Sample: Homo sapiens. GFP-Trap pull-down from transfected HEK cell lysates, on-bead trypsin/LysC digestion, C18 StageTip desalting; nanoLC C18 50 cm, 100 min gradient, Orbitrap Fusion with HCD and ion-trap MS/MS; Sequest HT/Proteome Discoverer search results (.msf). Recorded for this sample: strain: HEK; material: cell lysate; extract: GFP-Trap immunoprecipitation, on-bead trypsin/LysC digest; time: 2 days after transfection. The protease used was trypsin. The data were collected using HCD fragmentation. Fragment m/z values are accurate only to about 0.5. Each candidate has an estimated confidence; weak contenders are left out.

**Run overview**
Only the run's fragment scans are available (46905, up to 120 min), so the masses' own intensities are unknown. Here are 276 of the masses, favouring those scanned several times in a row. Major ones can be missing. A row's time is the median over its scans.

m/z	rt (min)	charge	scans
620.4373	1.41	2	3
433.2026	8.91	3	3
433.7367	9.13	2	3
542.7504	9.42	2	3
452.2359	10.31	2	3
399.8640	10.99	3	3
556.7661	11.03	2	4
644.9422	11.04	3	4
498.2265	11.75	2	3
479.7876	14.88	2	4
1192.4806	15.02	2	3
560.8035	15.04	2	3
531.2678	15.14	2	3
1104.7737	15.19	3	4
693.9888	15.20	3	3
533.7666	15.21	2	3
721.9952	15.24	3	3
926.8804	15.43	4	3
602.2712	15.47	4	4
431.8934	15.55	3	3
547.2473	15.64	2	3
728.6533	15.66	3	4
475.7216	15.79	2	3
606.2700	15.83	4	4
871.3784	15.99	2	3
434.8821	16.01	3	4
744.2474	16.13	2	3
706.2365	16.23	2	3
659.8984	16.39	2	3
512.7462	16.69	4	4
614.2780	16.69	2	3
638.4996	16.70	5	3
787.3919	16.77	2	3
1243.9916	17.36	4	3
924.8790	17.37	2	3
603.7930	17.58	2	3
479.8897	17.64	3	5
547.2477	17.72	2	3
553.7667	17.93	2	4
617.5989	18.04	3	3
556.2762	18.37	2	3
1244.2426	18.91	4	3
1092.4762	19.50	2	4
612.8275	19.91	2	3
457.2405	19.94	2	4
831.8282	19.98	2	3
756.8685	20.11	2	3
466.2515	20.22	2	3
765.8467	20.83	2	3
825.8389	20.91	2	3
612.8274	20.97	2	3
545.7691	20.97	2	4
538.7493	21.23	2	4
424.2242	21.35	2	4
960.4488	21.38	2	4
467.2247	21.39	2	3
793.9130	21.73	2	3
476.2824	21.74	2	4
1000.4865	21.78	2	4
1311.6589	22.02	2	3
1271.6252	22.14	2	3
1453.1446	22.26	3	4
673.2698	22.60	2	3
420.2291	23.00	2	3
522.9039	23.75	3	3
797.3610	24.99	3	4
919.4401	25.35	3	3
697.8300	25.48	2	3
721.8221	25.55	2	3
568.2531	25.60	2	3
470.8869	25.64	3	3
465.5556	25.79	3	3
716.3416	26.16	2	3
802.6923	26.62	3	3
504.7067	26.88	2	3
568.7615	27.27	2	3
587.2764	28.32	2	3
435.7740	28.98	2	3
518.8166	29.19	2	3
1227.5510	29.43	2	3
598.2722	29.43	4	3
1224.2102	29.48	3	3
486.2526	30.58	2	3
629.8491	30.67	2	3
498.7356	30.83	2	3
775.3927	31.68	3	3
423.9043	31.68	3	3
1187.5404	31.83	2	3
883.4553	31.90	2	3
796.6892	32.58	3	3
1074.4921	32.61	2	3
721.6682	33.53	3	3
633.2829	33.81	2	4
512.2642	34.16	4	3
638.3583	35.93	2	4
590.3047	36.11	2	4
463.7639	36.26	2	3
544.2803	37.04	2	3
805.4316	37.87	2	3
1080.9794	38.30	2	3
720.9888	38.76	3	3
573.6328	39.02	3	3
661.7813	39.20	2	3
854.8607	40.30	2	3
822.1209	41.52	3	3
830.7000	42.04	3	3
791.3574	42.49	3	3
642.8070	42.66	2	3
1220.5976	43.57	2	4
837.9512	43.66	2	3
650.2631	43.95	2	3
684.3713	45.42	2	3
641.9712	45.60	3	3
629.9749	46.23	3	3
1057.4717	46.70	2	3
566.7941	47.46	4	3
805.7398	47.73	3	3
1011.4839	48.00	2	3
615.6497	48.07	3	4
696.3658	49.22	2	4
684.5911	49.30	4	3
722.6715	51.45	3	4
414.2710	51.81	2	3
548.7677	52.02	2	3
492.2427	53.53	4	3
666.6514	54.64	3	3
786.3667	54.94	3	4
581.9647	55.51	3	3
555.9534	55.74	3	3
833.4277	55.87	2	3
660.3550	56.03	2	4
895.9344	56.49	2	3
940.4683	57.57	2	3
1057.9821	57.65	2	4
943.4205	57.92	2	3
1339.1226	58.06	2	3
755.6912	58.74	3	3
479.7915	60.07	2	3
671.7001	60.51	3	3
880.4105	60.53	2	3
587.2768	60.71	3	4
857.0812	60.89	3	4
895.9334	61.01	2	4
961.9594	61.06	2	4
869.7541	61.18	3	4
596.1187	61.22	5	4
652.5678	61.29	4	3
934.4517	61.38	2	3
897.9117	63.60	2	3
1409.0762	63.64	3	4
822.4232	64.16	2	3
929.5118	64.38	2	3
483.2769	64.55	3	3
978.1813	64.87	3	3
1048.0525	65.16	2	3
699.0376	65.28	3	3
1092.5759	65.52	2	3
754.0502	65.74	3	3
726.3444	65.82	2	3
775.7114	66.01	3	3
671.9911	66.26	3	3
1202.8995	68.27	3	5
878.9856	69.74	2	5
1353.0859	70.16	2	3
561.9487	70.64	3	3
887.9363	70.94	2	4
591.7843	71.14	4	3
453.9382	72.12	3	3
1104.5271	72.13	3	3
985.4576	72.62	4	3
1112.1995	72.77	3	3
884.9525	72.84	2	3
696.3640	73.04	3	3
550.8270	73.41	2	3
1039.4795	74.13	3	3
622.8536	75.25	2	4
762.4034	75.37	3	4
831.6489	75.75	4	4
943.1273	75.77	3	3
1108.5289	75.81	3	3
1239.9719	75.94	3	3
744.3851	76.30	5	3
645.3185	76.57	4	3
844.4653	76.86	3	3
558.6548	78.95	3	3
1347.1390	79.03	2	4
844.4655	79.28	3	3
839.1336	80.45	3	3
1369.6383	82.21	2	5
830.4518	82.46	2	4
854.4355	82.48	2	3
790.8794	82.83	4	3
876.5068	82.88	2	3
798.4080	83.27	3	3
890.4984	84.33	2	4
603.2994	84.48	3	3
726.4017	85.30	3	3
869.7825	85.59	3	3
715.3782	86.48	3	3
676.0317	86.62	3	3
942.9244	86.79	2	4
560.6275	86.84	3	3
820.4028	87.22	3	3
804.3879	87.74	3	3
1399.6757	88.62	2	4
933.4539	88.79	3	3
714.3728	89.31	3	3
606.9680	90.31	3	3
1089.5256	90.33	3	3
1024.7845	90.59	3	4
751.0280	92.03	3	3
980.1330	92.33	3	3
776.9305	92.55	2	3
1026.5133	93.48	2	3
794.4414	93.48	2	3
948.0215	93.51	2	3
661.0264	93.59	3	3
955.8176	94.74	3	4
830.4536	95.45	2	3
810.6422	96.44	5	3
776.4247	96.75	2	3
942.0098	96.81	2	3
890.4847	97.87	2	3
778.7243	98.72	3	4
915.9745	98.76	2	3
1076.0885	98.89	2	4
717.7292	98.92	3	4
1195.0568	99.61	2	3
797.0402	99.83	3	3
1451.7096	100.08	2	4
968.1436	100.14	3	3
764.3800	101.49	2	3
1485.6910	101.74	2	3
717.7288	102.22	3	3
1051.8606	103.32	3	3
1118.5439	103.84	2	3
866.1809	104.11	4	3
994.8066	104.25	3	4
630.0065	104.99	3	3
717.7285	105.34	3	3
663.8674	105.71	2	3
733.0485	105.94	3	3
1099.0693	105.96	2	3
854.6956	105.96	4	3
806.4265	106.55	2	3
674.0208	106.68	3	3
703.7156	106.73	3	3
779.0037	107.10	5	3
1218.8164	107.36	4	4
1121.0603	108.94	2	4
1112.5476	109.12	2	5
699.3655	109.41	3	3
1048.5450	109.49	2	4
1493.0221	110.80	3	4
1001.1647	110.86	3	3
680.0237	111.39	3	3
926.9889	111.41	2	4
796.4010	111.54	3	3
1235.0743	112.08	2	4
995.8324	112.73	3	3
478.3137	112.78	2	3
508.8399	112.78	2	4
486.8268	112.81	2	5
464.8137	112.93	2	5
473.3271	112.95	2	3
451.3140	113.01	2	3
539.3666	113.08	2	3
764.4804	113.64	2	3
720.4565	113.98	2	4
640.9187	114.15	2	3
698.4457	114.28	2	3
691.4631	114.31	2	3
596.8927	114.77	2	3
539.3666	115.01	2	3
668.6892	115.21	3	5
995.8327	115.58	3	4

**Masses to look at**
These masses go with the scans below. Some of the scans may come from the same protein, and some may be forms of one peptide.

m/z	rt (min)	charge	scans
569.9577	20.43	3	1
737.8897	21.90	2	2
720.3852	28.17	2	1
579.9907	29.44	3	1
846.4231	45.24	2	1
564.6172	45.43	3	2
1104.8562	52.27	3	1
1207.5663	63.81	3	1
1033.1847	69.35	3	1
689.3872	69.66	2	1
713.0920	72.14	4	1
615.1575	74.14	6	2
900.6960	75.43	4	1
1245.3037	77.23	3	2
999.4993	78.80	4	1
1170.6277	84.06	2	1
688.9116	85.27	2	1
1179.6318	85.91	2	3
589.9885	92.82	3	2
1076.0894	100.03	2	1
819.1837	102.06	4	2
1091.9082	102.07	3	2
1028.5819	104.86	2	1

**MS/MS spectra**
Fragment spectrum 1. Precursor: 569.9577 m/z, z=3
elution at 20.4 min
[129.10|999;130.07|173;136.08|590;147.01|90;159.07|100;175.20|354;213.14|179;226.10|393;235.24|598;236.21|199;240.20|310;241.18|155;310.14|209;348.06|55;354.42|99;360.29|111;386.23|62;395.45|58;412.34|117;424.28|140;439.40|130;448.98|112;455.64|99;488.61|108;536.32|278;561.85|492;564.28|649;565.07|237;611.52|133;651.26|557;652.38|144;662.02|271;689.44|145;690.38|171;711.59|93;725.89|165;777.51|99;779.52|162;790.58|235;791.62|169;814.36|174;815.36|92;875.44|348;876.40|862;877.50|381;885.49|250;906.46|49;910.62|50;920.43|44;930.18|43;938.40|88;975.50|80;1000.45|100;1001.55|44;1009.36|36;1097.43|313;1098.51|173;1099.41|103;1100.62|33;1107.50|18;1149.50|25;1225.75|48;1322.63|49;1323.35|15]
Annotation: 564.28 = prec-H2O+++, 136.08 = imm(Y), 651.26 = y5, 175.20 = y1, 1097.43 = y9, 240.20 = b2-H2O, 536.32 = y4, 662.02 = y11++, 885.49 = y7, 790.58 = y13++, 814.36 = y6, 1098.51 = y9 iso1, 690.38 = b6-H2O, 725.89 = y12++, 611.52 = b5, 412.34 = b7++, 1000.45 = y8, 815.36 = y6 iso1, 386.23 = b3, 1322.63 = y11, 1225.75 = y10, 1001.55 = y8 iso1
ID: KEKPKPDAYDMMVR
Match confidence: 0.99
Protein: Nucleolar protein 14 (NOP14, P78316)

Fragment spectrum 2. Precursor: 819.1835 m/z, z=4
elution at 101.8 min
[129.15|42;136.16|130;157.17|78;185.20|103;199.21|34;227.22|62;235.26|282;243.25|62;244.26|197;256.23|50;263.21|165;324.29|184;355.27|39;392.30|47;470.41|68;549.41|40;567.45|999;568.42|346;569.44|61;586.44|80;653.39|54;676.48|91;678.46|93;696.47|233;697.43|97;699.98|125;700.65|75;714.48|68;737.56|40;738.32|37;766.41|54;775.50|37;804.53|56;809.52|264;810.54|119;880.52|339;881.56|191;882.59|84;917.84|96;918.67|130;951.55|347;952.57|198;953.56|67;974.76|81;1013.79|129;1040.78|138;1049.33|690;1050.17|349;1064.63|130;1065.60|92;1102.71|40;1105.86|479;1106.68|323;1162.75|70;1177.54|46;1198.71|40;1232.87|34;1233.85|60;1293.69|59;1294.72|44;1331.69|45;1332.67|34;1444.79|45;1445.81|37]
Annotation: 567.45 = y5, 1049.33 = b19++, 1105.86 = b20++, 951.55 = y9, 568.42 = y5 iso1, 880.52 = y8, 235.26 = a2, 809.52 = y7, 696.47 = y6, 952.57 = y9 iso1, 244.26 = y2, 881.56 = y8 iso1, 263.21 = b2, 1064.63 = y10, 136.16 = imm(Y), 1013.79 = b18++, 699.98 = b19+++, 810.54 = y7 iso1, 697.43 = y6 iso1, 678.46 = y6-H2O, 1065.60 = y10 iso1, 470.41 = y4, 227.22 = y2-NH3, 1293.69 = b12, 653.39 = b6, 766.41 = b7, 392.30 = b3, 1294.72 = b12 iso1, 129.15 = y1-H2O, 549.41 = y5-H2O, 355.27 = y3-H2O
ID: YVECSALTQKGLKNVFDEAILAALEPPEPK
Match confidence: 0.90
Protein: Cell division control protein 42 homolog (CDC42, P60953)

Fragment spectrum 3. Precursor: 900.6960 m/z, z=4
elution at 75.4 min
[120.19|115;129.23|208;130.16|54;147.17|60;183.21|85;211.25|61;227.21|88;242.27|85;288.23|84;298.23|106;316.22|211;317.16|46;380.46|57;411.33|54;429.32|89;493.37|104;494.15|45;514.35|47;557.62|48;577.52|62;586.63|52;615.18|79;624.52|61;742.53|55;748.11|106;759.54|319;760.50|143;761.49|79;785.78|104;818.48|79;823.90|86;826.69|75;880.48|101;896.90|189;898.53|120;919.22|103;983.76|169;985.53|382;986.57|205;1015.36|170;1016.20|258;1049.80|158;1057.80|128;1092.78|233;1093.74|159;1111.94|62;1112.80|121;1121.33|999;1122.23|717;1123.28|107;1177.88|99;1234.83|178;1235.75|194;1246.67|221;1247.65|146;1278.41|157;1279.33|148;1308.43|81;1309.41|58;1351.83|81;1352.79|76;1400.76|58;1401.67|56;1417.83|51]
Annotation: 1121.33 = y21++, 985.53 = y9, 759.54 = y7, 1092.78 = y20++, 1246.67 = b11, 316.22 = b2, 129.23 = y1-H2O, 986.57 = y9 iso1, 1234.83 = y24++, 1015.36 = y29+++, 983.76 = y18++, 1278.41 = y25++, 1247.65 = b11 iso1, 760.50 = y7 iso1, 898.53 = b7, 120.19 = imm(F), 298.23 = b2-H2O, 748.11 = y21+++, 493.37 = y9++, 785.78 = y22+++, 919.22 = y17++, 880.48 = b7-H2O, 1177.88 = y22++, 429.32 = b3, 288.23 = a2, 1308.43 = b24++, 1351.83 = y26++, 147.17 = y1, 1400.76 = y13, 380.46 = y7++, 1401.67 = y13 iso1, 411.33 = b3-H2O
ID: EWIKPIMFSGGIGSMEADHISKEAPEPGMEVVK
Match confidence: 0.90
Protein: Phosphoribosylformylglycinamidine synthase (PFAS, O15067)

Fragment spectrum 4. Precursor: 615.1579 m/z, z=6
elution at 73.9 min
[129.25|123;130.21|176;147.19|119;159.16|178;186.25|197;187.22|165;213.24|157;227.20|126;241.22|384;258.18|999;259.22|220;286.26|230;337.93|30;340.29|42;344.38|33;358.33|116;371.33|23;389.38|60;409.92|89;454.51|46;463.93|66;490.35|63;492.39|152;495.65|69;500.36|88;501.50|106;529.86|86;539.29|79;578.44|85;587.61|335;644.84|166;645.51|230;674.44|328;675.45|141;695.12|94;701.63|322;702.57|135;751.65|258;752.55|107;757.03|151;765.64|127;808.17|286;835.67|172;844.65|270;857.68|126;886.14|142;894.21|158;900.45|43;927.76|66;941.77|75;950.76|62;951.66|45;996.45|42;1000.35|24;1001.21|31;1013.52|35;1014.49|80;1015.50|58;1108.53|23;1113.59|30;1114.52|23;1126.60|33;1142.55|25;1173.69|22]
Annotation: 258.18 = a2, 587.61 = y10++, 674.44 = y6, 701.63 = y12++, 844.65 = y15++, 286.26 = b2, 159.16 = imm(W), 644.84 = y11++, 894.21 = y16++ or b15++, 675.45 = y6 iso1, 765.64 = y13++, 147.19 = y1, 490.35 = y4, 389.38 = y3, 337.93 = y6++, 371.33 = y3-H2O, 1173.69 = y10
ID: WVPEITHHCPKTPFLLVGTQIDLRDDPSTIEK
Match confidence: 0.90
Protein: Cell division control protein 42 homolog (CDC42, P60953)

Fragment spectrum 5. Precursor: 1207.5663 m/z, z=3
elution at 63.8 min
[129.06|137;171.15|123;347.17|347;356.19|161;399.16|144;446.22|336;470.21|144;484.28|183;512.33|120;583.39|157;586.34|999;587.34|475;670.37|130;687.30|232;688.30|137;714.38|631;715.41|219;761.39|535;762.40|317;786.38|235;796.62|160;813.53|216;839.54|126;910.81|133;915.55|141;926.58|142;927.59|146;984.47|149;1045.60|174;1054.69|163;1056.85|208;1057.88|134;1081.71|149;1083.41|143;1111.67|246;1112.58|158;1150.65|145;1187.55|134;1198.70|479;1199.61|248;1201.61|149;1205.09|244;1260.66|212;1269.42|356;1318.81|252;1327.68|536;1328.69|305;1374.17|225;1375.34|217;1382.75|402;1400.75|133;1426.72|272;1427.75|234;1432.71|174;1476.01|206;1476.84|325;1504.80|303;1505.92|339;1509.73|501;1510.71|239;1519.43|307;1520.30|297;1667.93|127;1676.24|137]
Annotation: 761.39 = y6, 1269.42 = y23++, 762.40 = y6 iso1, 1519.43 = y28++, 1374.17 = y25-H2O++, 1260.66 = y23-H2O++, 1476.01 = y27++, 484.28 = a7, 1432.71 = y26++, 356.19 = a5, 583.39 = b8, 984.47 = b12, 1083.41 = b13, 129.06 = y1-H2O, 1676.24 = y33++, 670.37 = b9, 171.15 = b2, 512.33 = b7
ID: IGVGGGAASSVQVQGDNTSDLDFGAVQ[Deamidated]RGDPEMEQK
Match confidence: 0.30
Alternative assignments: IGVGGGAASSVQVQGDN[Deamidated]TSDLDFGAVQRGDPEMEQK, 0.20; IGVGGGAASSVQVQGDNTSDLDFGAVQRGDPEMEQK with an M+1 precursor, 0.10; IGVGGGAASSVQVQ[Deamidated]GDNTSDLDFGAVQRGDPEMEQK, 0.10; another sequence or form, 0.30
Protein: Phosphoribosylformylglycinamidine synthase (PFAS, O15067), if the peptide is right

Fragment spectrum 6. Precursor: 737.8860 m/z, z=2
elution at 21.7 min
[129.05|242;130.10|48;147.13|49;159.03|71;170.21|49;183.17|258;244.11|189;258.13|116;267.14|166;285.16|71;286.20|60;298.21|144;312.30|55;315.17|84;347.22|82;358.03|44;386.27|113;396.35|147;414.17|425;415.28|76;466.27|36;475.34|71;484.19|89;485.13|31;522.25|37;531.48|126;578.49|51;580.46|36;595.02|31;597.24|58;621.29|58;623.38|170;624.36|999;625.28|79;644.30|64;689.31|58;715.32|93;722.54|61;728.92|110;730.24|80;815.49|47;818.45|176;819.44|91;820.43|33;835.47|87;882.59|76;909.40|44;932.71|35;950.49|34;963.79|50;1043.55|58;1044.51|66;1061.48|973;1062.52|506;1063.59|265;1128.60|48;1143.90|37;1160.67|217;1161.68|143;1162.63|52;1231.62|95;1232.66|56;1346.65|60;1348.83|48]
Annotation: 1061.48 = y9, 1062.52 = y9 iso1, 414.17 = b3, 129.05 = y1-H2O, 1160.67 = y10, 244.11 = y2, 818.45 = y7-NH3, 623.38 = b5-NH3, 396.35 = b3-H2O, 298.21 = b2-NH3, 1161.68 = y10 iso1, 531.48 = y9++, 386.27 = a3, 728.92 = prec-H2O++, 1231.62 = b10, 819.44 = y7-NH3 iso1, 484.19 = y4, 835.47 = y7, 315.17 = b2, 347.22 = y3, 415.28 = b3 iso1, 159.03 = imm(W), 1044.51 = y9-NH3, 1346.65 = y11, 621.29 = y5, 1043.55 = y9-H2O, 1232.66 = b10 iso1, 147.13 = y1, 1128.60 = b9, 522.25 = y9-H2O++, 466.27 = y4-H2O, 485.13 = y4 iso1
ID: KWVPEITHHCPK
Match confidence: 0.90
Protein: Cell division control protein 42 homolog (CDC42, P60953)

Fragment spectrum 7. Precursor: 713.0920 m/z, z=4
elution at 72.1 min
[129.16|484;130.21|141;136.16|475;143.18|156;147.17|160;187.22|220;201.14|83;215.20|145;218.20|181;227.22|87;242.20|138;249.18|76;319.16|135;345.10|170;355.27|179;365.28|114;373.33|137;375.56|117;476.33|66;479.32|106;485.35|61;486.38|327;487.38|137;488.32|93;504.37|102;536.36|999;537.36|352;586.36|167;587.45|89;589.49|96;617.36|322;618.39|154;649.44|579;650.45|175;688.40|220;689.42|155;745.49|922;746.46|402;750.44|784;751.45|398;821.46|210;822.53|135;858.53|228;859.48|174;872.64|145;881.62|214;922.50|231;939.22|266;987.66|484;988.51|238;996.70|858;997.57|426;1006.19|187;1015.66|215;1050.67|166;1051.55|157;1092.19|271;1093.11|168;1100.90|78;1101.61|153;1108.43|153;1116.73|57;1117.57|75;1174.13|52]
Annotation: nothing assigned
ID: none found

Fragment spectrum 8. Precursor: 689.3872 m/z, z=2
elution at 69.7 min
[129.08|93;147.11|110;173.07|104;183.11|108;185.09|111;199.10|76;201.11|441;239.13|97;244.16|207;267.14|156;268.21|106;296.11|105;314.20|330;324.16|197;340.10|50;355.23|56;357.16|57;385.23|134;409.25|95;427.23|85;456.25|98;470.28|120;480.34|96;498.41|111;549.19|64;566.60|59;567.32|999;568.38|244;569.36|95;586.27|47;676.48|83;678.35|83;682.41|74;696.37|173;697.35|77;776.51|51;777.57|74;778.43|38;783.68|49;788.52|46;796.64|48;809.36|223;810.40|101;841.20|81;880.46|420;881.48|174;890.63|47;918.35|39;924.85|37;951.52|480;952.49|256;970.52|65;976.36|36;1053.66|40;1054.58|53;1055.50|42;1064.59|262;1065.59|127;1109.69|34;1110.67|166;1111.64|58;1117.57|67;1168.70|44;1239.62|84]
Compared with scan 2, this peptide measures about 1895.95 Da lighter. The peaks in common include scan 2's y2, y4, y5, y6, y7, y8, y9 and y10.
Annotation: 567.32 = y5, 951.52 = y9, 201.11 = b2, 880.46 = y8, 314.20 = b3, 1064.59 = y10, 952.49 = y9 iso1, 568.38 = y5 iso1, 809.36 = y7, 244.16 = y2, 881.48 = y8 iso1, 696.37 = y6, 1065.59 = y10 iso1, 470.28 = y4, 498.41 = b5, 147.11 = y1, 183.11 = b2-H2O, 296.11 = b3-H2O, 173.07 = a2, 810.40 = y7 iso1, 480.34 = b5-H2O, 569.36 = b6, 409.25 = b4-H2O, 129.08 = y1-H2O, 427.23 = b4, 678.35 = y6-H2O, 697.35 = y6 iso1, 682.41 = b7, 1117.57 = b11-NH3, 355.23 = y3-H2O, 890.63 = b9-H2O
ID: EAILAALEPPEPK
Match confidence: 0.99
Protein: Cell division control protein 42 homolog (CDC42, P60953)

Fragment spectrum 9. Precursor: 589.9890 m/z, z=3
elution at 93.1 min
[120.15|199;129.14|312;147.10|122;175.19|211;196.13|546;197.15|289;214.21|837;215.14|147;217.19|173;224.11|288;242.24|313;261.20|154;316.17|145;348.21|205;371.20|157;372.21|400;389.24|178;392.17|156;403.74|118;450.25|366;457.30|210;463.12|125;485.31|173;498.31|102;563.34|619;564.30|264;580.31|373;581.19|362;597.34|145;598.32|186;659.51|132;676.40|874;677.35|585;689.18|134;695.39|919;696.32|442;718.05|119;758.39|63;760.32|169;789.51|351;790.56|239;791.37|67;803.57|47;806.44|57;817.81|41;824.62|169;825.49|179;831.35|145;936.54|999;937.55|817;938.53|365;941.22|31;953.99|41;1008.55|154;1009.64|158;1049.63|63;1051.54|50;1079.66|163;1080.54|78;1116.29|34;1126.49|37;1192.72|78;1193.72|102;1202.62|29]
Annotation: 695.39 = y6, 696.32 = y6 iso1, 372.21 = y3, 129.14 = y1-H2O, 348.21 = y6++, 120.15 = imm(F), 598.32 = y5, 760.32 = b7, 824.62 = y7, 1079.66 = y10, 392.17 = b3, 1008.55 = y9, 597.34 = y11++, 831.35 = b8, 689.18 = y13++ or b6, 463.12 = b4, 147.10 = y1, 1192.72 = y11, 1080.54 = y10 iso1, 806.44 = y7-H2O
ID: FDEAILAALEPPEPKK
Match confidence: 0.99
Protein: Cell division control protein 42 homolog (CDC42, P60953)

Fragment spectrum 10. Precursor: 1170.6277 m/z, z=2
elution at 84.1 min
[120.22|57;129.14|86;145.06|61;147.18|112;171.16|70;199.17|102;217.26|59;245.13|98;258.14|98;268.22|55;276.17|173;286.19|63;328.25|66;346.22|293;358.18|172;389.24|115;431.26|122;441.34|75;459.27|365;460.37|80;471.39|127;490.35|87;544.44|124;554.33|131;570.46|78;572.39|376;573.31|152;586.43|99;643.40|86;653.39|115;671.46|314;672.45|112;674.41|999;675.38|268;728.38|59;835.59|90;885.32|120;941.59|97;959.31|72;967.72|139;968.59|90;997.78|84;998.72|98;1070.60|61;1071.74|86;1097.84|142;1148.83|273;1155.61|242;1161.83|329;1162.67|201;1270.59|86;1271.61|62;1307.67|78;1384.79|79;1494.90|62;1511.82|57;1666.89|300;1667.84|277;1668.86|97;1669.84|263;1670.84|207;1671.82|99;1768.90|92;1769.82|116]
Annotation: 674.41 = y6, 572.39 = b5, 459.27 = b4, 1161.83 = prec-H2O++, 671.46 = b6, 1666.89 = b15, 346.22 = b3, 1667.84 = b15 iso1, 675.38 = y6 iso1, 1669.84 = y15, 1155.61 = y10, 1670.84 = y15 iso1, 276.17 = y2, 573.31 = b5 iso1, 1097.84 = b20++, 554.33 = b5-H2O, 544.44 = a5, 431.26 = a4, 885.32 = y16++, 1769.82 = y16 iso1, 653.39 = b6-H2O, 389.24 = y3, 672.45 = b6 iso1, 147.18 = y1, 199.17 = b2, 258.14 = y2-H2O, 941.59 = y17++, 1768.90 = y16, 835.59 = y15++, 490.35 = y4, 643.40 = a6, 1071.74 = y19++, 1270.59 = y11, 129.14 = y1-H2O, 460.37 = b4 iso1, 441.34 = b4-H2O, 171.16 = a2, 328.25 = b3-H2O, 1271.61 = y11 iso1, 1494.90 = y13-NH3, 1070.60 = b10, 728.38 = b7, 1511.82 = y13, 120.22 = imm(F)
ID: TPFLLVGTQIDLRDD[Dehydrated]PSTIEK
Match confidence: 0.40
Alternative assignments: TPFLLVGTQIDLRD[Dehydrated]DPSTIEK, 0.40; another sequence or form, 0.20
The site of the modification is ambiguous.
Protein: Cell division control protein 42 homolog (CDC42, P60953)

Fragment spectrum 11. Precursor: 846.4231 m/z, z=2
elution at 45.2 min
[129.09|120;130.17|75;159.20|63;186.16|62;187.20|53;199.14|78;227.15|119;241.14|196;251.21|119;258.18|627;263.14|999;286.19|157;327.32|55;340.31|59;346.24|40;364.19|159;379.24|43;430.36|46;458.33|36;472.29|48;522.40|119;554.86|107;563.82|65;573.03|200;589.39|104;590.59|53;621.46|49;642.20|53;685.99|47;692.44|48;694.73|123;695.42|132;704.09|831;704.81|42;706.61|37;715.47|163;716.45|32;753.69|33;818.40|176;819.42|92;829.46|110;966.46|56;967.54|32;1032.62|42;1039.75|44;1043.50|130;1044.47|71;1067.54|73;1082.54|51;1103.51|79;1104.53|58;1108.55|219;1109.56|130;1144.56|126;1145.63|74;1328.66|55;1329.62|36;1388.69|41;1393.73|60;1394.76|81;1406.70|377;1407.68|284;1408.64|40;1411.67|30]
Annotation: 263.14 = y2, 704.09 = y12++, 258.18 = a2, 1406.70 = y12, 1407.68 = y12 iso1, 715.47 = b12++, 364.19 = y3, 286.19 = b2, 829.46 = y7, 589.39 = y5, 1103.51 = b9, 1067.54 = y9, 1104.53 = b9 iso1, 966.46 = y8, 1328.66 = b11, 692.44 = y6, 1388.69 = y12-H2O, 346.24 = y3-H2O, 1329.62 = b11 iso1, 967.54 = y8 iso1, 1411.67 = b12-H2O
ID: WVPEITHHCPKTPF
Match confidence: 0.90
Protein: Cell division control protein 42 homolog (CDC42, P60953)

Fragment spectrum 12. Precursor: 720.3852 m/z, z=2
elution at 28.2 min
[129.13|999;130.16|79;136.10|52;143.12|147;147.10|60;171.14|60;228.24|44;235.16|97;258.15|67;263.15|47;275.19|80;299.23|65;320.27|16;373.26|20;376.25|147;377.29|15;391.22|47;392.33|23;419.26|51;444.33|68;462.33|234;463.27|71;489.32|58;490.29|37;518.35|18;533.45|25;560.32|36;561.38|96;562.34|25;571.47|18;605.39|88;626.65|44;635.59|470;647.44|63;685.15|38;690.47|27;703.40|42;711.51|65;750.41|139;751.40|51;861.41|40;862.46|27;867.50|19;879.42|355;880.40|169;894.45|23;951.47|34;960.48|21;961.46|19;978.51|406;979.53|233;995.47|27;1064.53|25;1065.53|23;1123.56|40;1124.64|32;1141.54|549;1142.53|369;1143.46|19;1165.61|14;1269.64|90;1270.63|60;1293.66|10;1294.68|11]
Annotation: 129.13 = y1-H2O, 1141.54 = y10, 635.59 = y11++, 978.51 = y9, 1142.53 = y10 iso1, 879.42 = y8, 462.33 = b4, 979.53 = y9 iso1, 376.25 = y3, 143.12 = a2, 750.41 = y7, 561.38 = b5, 1269.64 = y11, 275.19 = y2, 463.27 = b4 iso1, 444.33 = b4-H2O, 258.15 = y2-NH3, 299.23 = b3, 711.51 = prec-H2O++, 647.44 = y6, 1270.63 = y11 iso1, 147.10 = y1, 171.14 = b2, 489.32 = y4, 136.10 = imm(Y), 751.40 = y7 iso1, 861.41 = y8-H2O, 1123.56 = y10-H2O, 560.32 = y5, 951.47 = b9, 690.47 = b6, 562.34 = b5 iso1, 1064.53 = b10, 533.45 = a5, 960.48 = y9-H2O, 377.29 = y3 iso1, 1165.61 = b11, 1294.68 = b12 iso1, 1293.66 = b12
ID: AVKYVECSALTQK
Match confidence: 0.90
Protein: Cell division control protein 42 homolog (CDC42, P60953)

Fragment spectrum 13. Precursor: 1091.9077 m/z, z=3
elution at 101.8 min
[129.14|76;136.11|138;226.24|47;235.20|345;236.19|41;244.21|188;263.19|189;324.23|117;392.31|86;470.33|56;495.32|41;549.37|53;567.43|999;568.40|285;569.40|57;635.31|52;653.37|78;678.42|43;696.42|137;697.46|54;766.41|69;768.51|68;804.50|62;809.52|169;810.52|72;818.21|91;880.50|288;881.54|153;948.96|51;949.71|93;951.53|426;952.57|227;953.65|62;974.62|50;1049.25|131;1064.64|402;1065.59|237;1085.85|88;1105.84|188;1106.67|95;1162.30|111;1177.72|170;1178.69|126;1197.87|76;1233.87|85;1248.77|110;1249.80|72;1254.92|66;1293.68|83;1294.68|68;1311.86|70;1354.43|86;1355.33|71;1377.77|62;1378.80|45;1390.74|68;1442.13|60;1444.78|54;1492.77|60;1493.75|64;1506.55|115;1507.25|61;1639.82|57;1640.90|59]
The same neutral mass as scan 2, in a different charge state and at about the same time. The peaks in common include scan 2's y2, y4, y5, y6, y7, y8, y9 and y10.
Annotation: 567.43 = y5, 951.53 = y9, 1064.64 = y10, 235.20 = a2, 880.50 = y8, 568.40 = y5 iso1, 1065.59 = y10 iso1, 952.57 = y9 iso1, 263.19 = b2, 244.21 = y2, 1105.84 = b20++, 1177.72 = y11, 809.52 = y7, 881.54 = y8 iso1, 136.11 = imm(Y), 696.42 = y6, 1049.25 = b19++, 1178.69 = y11 iso1, 1506.55 = y28++, 1162.30 = b21++, 1248.77 = y12, 818.21 = b15++, 1085.85 = prec-H2O+++, 392.31 = b3, 1354.43 = b25++, 1293.68 = b12, 653.37 = b6, 1197.87 = b22++, 129.14 = y1-H2O, 1249.80 = y12 iso1, 810.52 = y7 iso1, 766.41 = b7, 1294.68 = b12 iso1, 768.51 = b14++, 1254.92 = y23++, 1493.75 = y14 iso1, 1377.77 = y13, 1492.77 = y14, 1640.90 = y15 iso1, 1639.82 = y15, 470.33 = y4, 697.46 = y6 iso1, 549.37 = y5-H2O, 635.31 = b6-H2O, 948.96 = b17++, 226.24 = y2-H2O, 1378.80 = y13 iso1, 678.42 = y6-H2O, 495.32 = b4
ID: YVECSALTQKGLKNVFDEAILAALEPPEPK
Match confidence: 0.90
Protein: Cell division control protein 42 homolog (CDC42, P60953)

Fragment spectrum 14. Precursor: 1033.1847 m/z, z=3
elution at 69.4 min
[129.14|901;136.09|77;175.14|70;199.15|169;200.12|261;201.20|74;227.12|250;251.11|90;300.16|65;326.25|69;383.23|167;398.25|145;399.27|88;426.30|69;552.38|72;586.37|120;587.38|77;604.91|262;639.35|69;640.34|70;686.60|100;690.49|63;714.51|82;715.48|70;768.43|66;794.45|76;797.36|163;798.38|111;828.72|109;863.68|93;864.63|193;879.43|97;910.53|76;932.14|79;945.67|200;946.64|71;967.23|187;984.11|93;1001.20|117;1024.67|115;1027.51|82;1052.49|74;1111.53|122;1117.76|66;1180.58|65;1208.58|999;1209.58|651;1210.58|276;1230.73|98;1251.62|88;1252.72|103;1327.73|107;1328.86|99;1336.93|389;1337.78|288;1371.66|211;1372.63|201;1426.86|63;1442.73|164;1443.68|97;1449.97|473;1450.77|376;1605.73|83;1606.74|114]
Annotation: 1208.58 = y11, 1209.58 = y11 iso1, 1449.97 = y25++, 1336.93 = y23++, 604.91 = y11++, 200.12 = b2, 1371.66 = y12, 1372.63 = y12 iso1, 945.67 = b16++, 1442.73 = y13, 797.36 = y7, 398.25 = a4, 1111.53 = y10, 1024.67 = y9, 828.72 = b14++, 1327.73 = y23-H2O++, 1230.73 = y21++, 1443.68 = y13 iso1, 1251.62 = b11, 1605.73 = y14, 1027.51 = prec-H2O+++, 136.09 = imm(Y), 794.45 = y14-H2O++, 910.53 = y8, 175.14 = y1, 426.30 = b4, 1117.76 = y19++, 690.49 = b12++
ID: AKPEPDILEEEKIYAYPSNITSETGFR
Match confidence: 0.99
Protein: Transmembrane protein 192 (TMEM192, Q8IY95)

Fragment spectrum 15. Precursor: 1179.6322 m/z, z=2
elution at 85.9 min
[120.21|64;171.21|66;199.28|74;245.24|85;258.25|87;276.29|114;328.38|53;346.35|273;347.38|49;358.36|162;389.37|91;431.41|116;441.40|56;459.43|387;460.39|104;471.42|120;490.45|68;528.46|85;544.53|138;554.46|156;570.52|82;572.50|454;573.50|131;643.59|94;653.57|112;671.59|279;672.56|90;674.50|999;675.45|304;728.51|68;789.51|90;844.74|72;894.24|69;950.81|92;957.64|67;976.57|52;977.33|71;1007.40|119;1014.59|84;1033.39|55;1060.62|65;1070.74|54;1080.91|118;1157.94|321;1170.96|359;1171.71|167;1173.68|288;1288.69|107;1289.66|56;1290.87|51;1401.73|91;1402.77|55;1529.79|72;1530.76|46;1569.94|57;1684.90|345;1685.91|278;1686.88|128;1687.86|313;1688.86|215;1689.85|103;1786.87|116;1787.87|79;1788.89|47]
Compared with scan 4, this peptide measures about 1327.65 Da lighter. The peaks in common include that scan's y3, y4, y6, y10 and y15++.
Annotation: 674.50 = y6, 572.50 = b5, 459.43 = b4, 1170.96 = prec-H2O++, 1684.90 = b15, 1687.86 = y15, 675.45 = y6 iso1, 1173.68 = y10, 671.59 = b6, 1685.91 = b15 iso1, 346.35 = b3, 1688.86 = y15 iso1, 554.46 = b5-H2O, 544.53 = a5, 573.50 = b5 iso1, 1007.40 = y18++, 1080.91 = y19++, 431.41 = a4, 1786.87 = y16, 276.29 = y2, 653.57 = b6-H2O, 1288.69 = y11, 460.39 = b4 iso1, 643.59 = a6, 950.81 = y17++, 389.37 = y3, 1401.73 = y12, 672.56 = b6 iso1, 789.51 = y7, 258.25 = y2-H2O, 1787.87 = y16 iso1, 199.28 = b2, 1529.79 = y13, 844.74 = y15++, 894.24 = y16++, 490.45 = y4, 728.51 = b7, 957.64 = b9, 171.21 = a2, 1060.62 = y9, 120.21 = imm(F), 1569.94 = b14, 441.40 = b4-H2O, 1289.66 = y11 iso1, 1402.77 = y12 iso1, 1070.74 = b10, 328.38 = b3-H2O, 1530.76 = y13 iso1
ID: TPFLLVGTQIDLRDDPSTIEK
Match confidence: 0.99
Protein: Cell division control protein 42 homolog (CDC42, P60953)

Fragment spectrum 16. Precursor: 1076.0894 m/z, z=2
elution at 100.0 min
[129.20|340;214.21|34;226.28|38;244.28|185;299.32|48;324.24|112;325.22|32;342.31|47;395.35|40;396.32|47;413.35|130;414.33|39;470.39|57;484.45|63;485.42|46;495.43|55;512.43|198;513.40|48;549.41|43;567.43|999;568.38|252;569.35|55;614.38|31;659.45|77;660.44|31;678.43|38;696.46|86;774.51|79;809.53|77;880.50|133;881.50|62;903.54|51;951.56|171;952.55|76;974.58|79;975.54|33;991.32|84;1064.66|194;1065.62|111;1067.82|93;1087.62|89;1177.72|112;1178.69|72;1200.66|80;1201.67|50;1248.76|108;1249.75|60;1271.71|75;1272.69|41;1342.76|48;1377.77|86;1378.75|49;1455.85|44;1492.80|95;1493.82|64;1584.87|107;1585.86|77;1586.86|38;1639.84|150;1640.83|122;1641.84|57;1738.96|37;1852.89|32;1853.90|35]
Against scan 8, the neutral mass is about 773.40 Da heavier. Shared peaks include scan 8's y2, y4, y5, y6, y7, y8, y9 and y10. Shifted by that mass: scan 8's b2 to 974.58 (b9 here), b3 to 1087.62 (b10 here), b4 to 1200.66 (b11 here), b5 to 1271.71 (b12 here), b6 to 1342.76 (b13 here).
Annotation: 567.43 = y5, 129.20 = y1-H2O, 568.38 = y5 iso1, 512.43 = b5, 1064.66 = y10, 244.28 = y2, 951.56 = y9, 1639.84 = y15, 880.50 = y8, 413.35 = b4, 1640.83 = y15 iso1, 1177.72 = y11, 1065.62 = y10 iso1, 1248.76 = y12, 1584.87 = b15, 1492.80 = y14, 1087.62 = b10, 1377.77 = y13, 696.46 = y6, 991.32 = y18++, 1200.66 = b11, 774.51 = b7, 974.58 = b9, 1585.86 = b15 iso1, 659.45 = b6, 809.53 = y7, 952.55 = y9 iso1, 1271.71 = b12, 1178.69 = y11 iso1, 1493.82 = y14 iso1, 484.45 = a5, 881.50 = y8 iso1, 1249.75 = y12 iso1, 470.39 = y4, 495.43 = b5-NH3, 903.54 = b8, 1201.67 = b11 iso1, 1378.75 = y13 iso1, 513.40 = b5 iso1, 299.32 = b3, 1342.76 = b13, 396.32 = b4-NH3, 1455.85 = b14, 549.41 = y5-H2O, 1272.69 = b12 iso1, 395.35 = b4-H2O, 414.33 = b4 iso1, 678.43 = y6-H2O, 226.28 = y2-H2O, 1738.96 = y16, 1853.90 = y17 iso1, 975.54 = b9 iso1, 1852.89 = y17, 660.44 = b6 iso1
ID: GLKNVFDEAILAALEPPEPK
Match confidence: 0.99
Protein: Cell division control protein 42 homolog (CDC42, P60953)

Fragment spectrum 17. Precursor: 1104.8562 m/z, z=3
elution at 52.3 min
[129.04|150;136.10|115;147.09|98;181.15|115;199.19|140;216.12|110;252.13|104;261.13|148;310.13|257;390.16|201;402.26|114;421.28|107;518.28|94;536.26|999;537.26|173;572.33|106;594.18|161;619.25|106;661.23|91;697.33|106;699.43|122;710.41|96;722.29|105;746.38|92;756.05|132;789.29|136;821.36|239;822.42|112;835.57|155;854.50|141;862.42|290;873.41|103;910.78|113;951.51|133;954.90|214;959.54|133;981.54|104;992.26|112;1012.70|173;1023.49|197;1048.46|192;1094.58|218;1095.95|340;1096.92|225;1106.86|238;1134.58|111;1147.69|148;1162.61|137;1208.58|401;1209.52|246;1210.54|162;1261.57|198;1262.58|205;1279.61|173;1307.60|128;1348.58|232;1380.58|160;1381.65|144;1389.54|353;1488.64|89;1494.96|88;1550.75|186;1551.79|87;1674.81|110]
Annotation: 1208.58 = y12, 1389.54 = b27-H2O++ or b27-NH3++, 1209.52 = y12 iso1, 1094.58 = b10, 1262.58 = y25++ or y13-NH3, 390.16 = y4, 1261.57 = y13-H2O, 1023.49 = y10, 1550.75 = b14, 1279.61 = y13, 1380.58 = y14, 129.04 = y1-H2O, 261.13 = y3, 1381.65 = y14 iso1, 199.19 = a2, 951.51 = a9, 910.78 = b17++, 1134.58 = y11-NH3, 572.33 = b5-NH3, 619.25 = y6, 147.09 = y1, 518.28 = y5, 1551.79 = b14 iso1
ID: LLQHPSICSDPTEEPTALTAGQSTSETQEGGK
Match confidence: 0.90
Protein: Tyrosine-protein kinase ABL2 (ABL2, P42684)

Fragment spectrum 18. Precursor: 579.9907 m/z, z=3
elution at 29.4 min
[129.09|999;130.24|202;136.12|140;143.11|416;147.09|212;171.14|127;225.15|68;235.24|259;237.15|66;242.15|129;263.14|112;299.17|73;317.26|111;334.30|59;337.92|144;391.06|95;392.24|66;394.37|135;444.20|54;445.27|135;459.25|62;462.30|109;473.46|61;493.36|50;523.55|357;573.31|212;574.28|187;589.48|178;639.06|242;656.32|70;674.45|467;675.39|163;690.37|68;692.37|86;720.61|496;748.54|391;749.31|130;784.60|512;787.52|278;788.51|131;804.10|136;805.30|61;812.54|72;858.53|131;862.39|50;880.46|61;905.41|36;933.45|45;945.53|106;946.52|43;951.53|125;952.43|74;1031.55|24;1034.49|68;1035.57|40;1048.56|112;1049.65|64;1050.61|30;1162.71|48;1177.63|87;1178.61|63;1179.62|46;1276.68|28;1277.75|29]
Against scan 12, the neutral mass is about 298.19 Da heavier. Shared peaks include that scan's b2, b4, b6, b9 and y1. Shifted by that mass: that scan's y2 to 573.31 (y5 here), y3 to 674.45 (y6 here), y4 to 787.52 (y7 here), y5 to 858.53 (y8 here), y6 to 945.53 (y9 here).
Annotation: 129.09 = y1-H2O, 784.60 = y14++, 720.61 = y13++, 674.45 = y6, 143.11 = a2, 523.55 = y14+++, 787.52 = y7, 639.06 = y12++, 147.09 = y1, 573.31 = y5, 589.48 = y11++, 675.39 = y6 iso1, 337.92 = y6++, 136.12 = imm(Y), 445.27 = y4, 394.37 = y7++, 788.51 = y7 iso1, 858.53 = y8, 242.15 = y2-H2O, 171.14 = b2, 951.53 = b9, 1048.56 = y10, 317.26 = y3, 462.30 = b4, 945.53 = y9, 1177.63 = y11, 952.43 = b9 iso1, 656.32 = y6-H2O, 690.37 = b6, 1049.65 = y10 iso1, 1178.61 = y11 iso1, 473.46 = y9++, 880.46 = b8, 444.20 = b4-H2O, 862.39 = b8-H2O, 933.45 = b9-H2O, 946.52 = y9 iso1, 1276.68 = y12, 1031.55 = y10-NH3
ID: AVKYVECSALTQKGLK
Match confidence: 0.90
Protein: Cell division control protein 42 homolog (CDC42, P60953)

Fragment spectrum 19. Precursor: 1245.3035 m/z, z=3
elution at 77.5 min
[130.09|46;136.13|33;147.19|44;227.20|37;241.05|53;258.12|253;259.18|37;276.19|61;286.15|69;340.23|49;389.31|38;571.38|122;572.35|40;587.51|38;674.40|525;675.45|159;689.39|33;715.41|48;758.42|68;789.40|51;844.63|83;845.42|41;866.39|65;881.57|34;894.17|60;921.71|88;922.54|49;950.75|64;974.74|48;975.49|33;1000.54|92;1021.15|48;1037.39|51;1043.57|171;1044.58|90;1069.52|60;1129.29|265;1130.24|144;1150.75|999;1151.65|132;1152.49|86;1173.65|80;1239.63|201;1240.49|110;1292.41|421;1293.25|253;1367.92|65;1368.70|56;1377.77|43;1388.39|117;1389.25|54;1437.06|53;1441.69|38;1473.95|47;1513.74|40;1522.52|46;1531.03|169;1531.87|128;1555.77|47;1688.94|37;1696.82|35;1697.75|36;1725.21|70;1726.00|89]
Annotation: 1150.75 = y30+++, 674.40 = y6, 1292.41 = y23++, 1129.29 = y20++, 258.12 = a2 or y2-H2O, 1239.63 = prec-H2O+++, 1043.57 = y9-NH3 or b18-H2O++, 1531.03 = b26++, 675.45 = y6 iso1, 1000.54 = b8, 844.63 = y15++, 1173.65 = y10, 286.15 = b2, 1367.92 = y24++, 950.75 = y17++, 276.19 = y2, 894.17 = y16++, 789.40 = y7, 974.74 = b16++, 1555.77 = y27++, 130.09 = y1-NH3, 147.19 = y1, 587.51 = y10++, 389.31 = y3
ID: WVPEITHHC[+47.9847]PKTPFLLVGTQIDLRDDPSTIEK
Match confidence: 0.40
Alternative assignments: another sequence or form, 0.60
Protein: Cell division control protein 42 homolog (CDC42, P60953), if the peptide is right

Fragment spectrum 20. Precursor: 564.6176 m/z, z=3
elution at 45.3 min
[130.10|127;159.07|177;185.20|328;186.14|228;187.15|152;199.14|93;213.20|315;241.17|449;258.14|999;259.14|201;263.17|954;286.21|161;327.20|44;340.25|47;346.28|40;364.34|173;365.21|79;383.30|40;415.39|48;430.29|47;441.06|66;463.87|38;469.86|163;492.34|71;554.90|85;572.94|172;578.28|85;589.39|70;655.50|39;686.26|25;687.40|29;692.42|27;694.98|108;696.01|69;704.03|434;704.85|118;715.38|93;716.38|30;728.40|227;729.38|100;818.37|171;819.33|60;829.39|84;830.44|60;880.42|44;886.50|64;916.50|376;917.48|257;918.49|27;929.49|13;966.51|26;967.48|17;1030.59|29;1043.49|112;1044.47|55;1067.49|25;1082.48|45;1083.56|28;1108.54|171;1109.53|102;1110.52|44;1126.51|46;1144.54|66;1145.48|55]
The same neutral mass as scan 11, in a different charge state and at about the same time. Shared peaks include scan 11's y2, y3, y5, y6, y7, y8, y9 and y12++.
Annotation: 258.14 = a2, 263.17 = y2, 704.03 = y12++, 159.07 = imm(W), 364.34 = y3, 469.86 = y12+++, 286.21 = b2, 694.98 = y12-H2O++, 715.38 = b12++, 829.39 = y7, 492.34 = y4, 589.39 = y5, 415.39 = y7++, 346.28 = y3-H2O, 383.30 = b3, 655.50 = y11++, 692.42 = y6, 966.51 = y8, 1067.49 = y9, 967.48 = y8 iso1
ID: WVPEITHHCPKTPF
Match confidence: 0.90
Protein: Cell division control protein 42 homolog (CDC42, P60953)

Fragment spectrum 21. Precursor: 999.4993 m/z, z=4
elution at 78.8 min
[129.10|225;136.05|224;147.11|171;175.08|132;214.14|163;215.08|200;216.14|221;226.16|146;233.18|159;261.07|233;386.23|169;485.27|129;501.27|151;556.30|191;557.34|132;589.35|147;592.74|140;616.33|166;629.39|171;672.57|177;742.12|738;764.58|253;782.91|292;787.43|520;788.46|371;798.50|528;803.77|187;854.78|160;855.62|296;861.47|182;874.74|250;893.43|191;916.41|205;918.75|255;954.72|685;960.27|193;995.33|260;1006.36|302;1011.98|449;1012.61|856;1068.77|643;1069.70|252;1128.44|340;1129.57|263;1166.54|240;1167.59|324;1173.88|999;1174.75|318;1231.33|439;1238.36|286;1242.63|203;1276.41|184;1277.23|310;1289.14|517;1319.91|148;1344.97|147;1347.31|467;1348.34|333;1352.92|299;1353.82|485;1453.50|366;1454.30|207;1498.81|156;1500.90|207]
Annotation: 1173.88 = y20++, 742.12 = y12++, 954.72 = y16++, 1068.77 = y18++, 798.50 = y13++, 1289.14 = y22++ or y34+++, 1011.98 = y17++ or y26+++, 1231.33 = y21++, 1453.50 = y25++, 782.91 = y20+++, 995.33 = prec-H2O++++, 261.07 = b2, 893.43 = y7-H2O, 556.30 = y9++, 861.47 = b8, 233.18 = a2, 175.08 = y1
ID: MEDGSLDITQSIEDDPLLDAQLLPHHSLQAHFRPR
Match confidence: 0.99
Protein: Transmembrane protein 192 (TMEM192, Q8IY95)

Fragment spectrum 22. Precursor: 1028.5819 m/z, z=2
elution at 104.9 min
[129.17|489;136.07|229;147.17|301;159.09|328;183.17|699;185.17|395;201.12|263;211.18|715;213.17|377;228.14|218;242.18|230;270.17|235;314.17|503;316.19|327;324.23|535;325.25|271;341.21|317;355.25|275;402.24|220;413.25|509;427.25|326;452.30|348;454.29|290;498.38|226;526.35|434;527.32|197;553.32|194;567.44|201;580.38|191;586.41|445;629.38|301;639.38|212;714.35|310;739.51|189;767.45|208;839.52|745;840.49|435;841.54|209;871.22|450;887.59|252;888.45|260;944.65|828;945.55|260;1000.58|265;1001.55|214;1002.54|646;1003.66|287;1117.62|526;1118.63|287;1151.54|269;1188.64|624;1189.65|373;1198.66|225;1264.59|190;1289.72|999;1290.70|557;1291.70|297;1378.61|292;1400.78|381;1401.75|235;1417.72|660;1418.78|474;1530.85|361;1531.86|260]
Annotation: 1289.72 = y12, 839.52 = y8, 1417.72 = y13, 1002.54 = y9, 1188.64 = y11, 1290.70 = y12 iso1, 1117.62 = y10, 413.25 = b4, 129.17 = y1-H2O, 1418.78 = y13 iso1, 871.22 = y16++, 840.49 = y8 iso1, 526.35 = b5, 185.17 = a2, 213.17 = b2, 1189.65 = y11 iso1, 1530.85 = y14, 316.19 = b3, 629.38 = y6, 147.17 = y1, 1003.66 = y9 iso1, 1118.63 = y10 iso1, 1531.86 = y14 iso1, 242.18 = y2-H2O, 136.07 = imm(Y), 498.38 = a5 or y5-NH3, 402.24 = y4, 639.38 = b6, 767.45 = b7, 527.32 = b5 iso1, 739.51 = a7
ID: VLCPIIQTADYPINLAAIK
Match confidence: 0.90
Protein: CLIP-associating protein 2 (CLASP2, O75122) (or a close relative)

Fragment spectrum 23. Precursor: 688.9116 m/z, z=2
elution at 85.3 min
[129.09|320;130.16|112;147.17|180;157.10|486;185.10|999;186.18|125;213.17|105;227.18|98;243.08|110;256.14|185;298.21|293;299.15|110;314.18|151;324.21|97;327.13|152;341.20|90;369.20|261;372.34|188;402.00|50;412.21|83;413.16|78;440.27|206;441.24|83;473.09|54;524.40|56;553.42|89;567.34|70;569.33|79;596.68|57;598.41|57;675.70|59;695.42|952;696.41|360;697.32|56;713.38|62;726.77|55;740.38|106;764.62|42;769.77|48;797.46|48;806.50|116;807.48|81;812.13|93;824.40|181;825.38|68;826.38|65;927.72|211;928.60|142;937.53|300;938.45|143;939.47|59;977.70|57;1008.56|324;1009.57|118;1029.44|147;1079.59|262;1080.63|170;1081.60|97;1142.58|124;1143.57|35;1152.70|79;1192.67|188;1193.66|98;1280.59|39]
Relative to scan 9, the neutral mass is about 391.14 Da lighter. Recurring here: scan 9's y1, y3, y5, y6, y7, y9, y10 and y11. Shifted by that mass: that scan's b7 to 369.20 (b4 here), b8 to 440.27 (b5 here).
Annotation: 185.10 = b2, 695.42 = y6, 157.10 = a2, 696.41 = y6 iso1, 1008.56 = y9, 129.09 = y1-H2O, 937.53 = y8, 298.21 = b3, 1079.59 = y10, 369.20 = b4, 440.27 = b5, 372.34 = y3, 1192.67 = y11, 824.40 = y7, 147.17 = y1, 1080.63 = y10 iso1, 938.45 = y8 iso1, 1009.57 = y9 iso1, 806.50 = y7-H2O, 1193.66 = y11 iso1, 341.20 = a4, 553.42 = b6, 412.21 = a5, 441.24 = b5 iso1, 825.38 = y7 iso1, 598.41 = y5
ID: AILAALEPPEPKK
Match confidence: 0.99
Protein: Cell division control protein 42 homolog (CDC42, P60953)

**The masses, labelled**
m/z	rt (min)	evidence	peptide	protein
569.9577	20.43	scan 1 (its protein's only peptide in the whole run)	KEKPKPDAYDMMVR	NOP14 (rests on one peptide)
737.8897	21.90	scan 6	KWVPEITHHCPK	CDC42
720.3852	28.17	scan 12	AVKYVECSALTQK	CDC42
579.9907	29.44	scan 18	AVKYVECSALTQKGLK	CDC42
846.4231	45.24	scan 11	WVPEITHHCPKTPF	CDC42
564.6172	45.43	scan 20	WVPEITHHCPKTPF	CDC42
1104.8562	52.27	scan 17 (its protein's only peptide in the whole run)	LLQHPSICSDPTEEPTALTAGQSTSETQEGGK	ABL2 (rests on one peptide)
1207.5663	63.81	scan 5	IGVGGGAASSVQVQGDNTSDLDFGAVQ[Deamidated]RGDPEMEQK (only a guess)	PFAS, if the peptide is right
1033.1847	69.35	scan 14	AKPEPDILEEEKIYAYPSNITSETGFR	TMEM192
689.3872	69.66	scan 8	EAILAALEPPEPK	CDC42
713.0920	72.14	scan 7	unassigned	-
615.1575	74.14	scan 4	WVPEITHHCPKTPFLLVGTQIDLRDDPSTIEK	CDC42
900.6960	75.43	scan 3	EWIKPIMFSGGIGSMEADHISKEAPEPGMEVVK	PFAS
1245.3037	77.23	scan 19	WVPEITHHC[+47.9847]PKTPFLLVGTQIDLRDDPSTIEK (only a guess)	CDC42, if the peptide is right
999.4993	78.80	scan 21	MEDGSLDITQSIEDDPLLDAQLLPHHSLQAHFRPR	TMEM192
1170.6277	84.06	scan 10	TPFLLVGTQIDLRDD[Dehydrated]PSTIEK (site uncertain)	CDC42
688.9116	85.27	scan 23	AILAALEPPEPKK	CDC42
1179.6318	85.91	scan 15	TPFLLVGTQIDLRDDPSTIEK	CDC42
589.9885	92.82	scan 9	FDEAILAALEPPEPKK	CDC42
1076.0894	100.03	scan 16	GLKNVFDEAILAALEPPEPK	CDC42
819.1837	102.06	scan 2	YVECSALTQKGLKNVFDEAILAALEPPEPK	CDC42
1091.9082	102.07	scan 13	YVECSALTQKGLKNVFDEAILAALEPPEPK	CDC42
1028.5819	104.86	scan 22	VLCPIIQTADYPINLAAIK	CLASP2 (or a close relative)

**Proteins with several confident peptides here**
- Scans 2, 4, 6, 8, 9, 10, 11, 12, 13, 15, 16, 18, 20 and 23: 11 peptides of Cell division control protein 42 homolog (CDC42, P60953). These scans cover residues 96-128 and 151-184 of its 191 residues. Scan 19 may belong here too.
- Scans 14 and 21: 2 peptides of Transmembrane protein 192 (TMEM192, Q8IY95). These scans cover residues 7-41 and 200-226 of its 271 residues.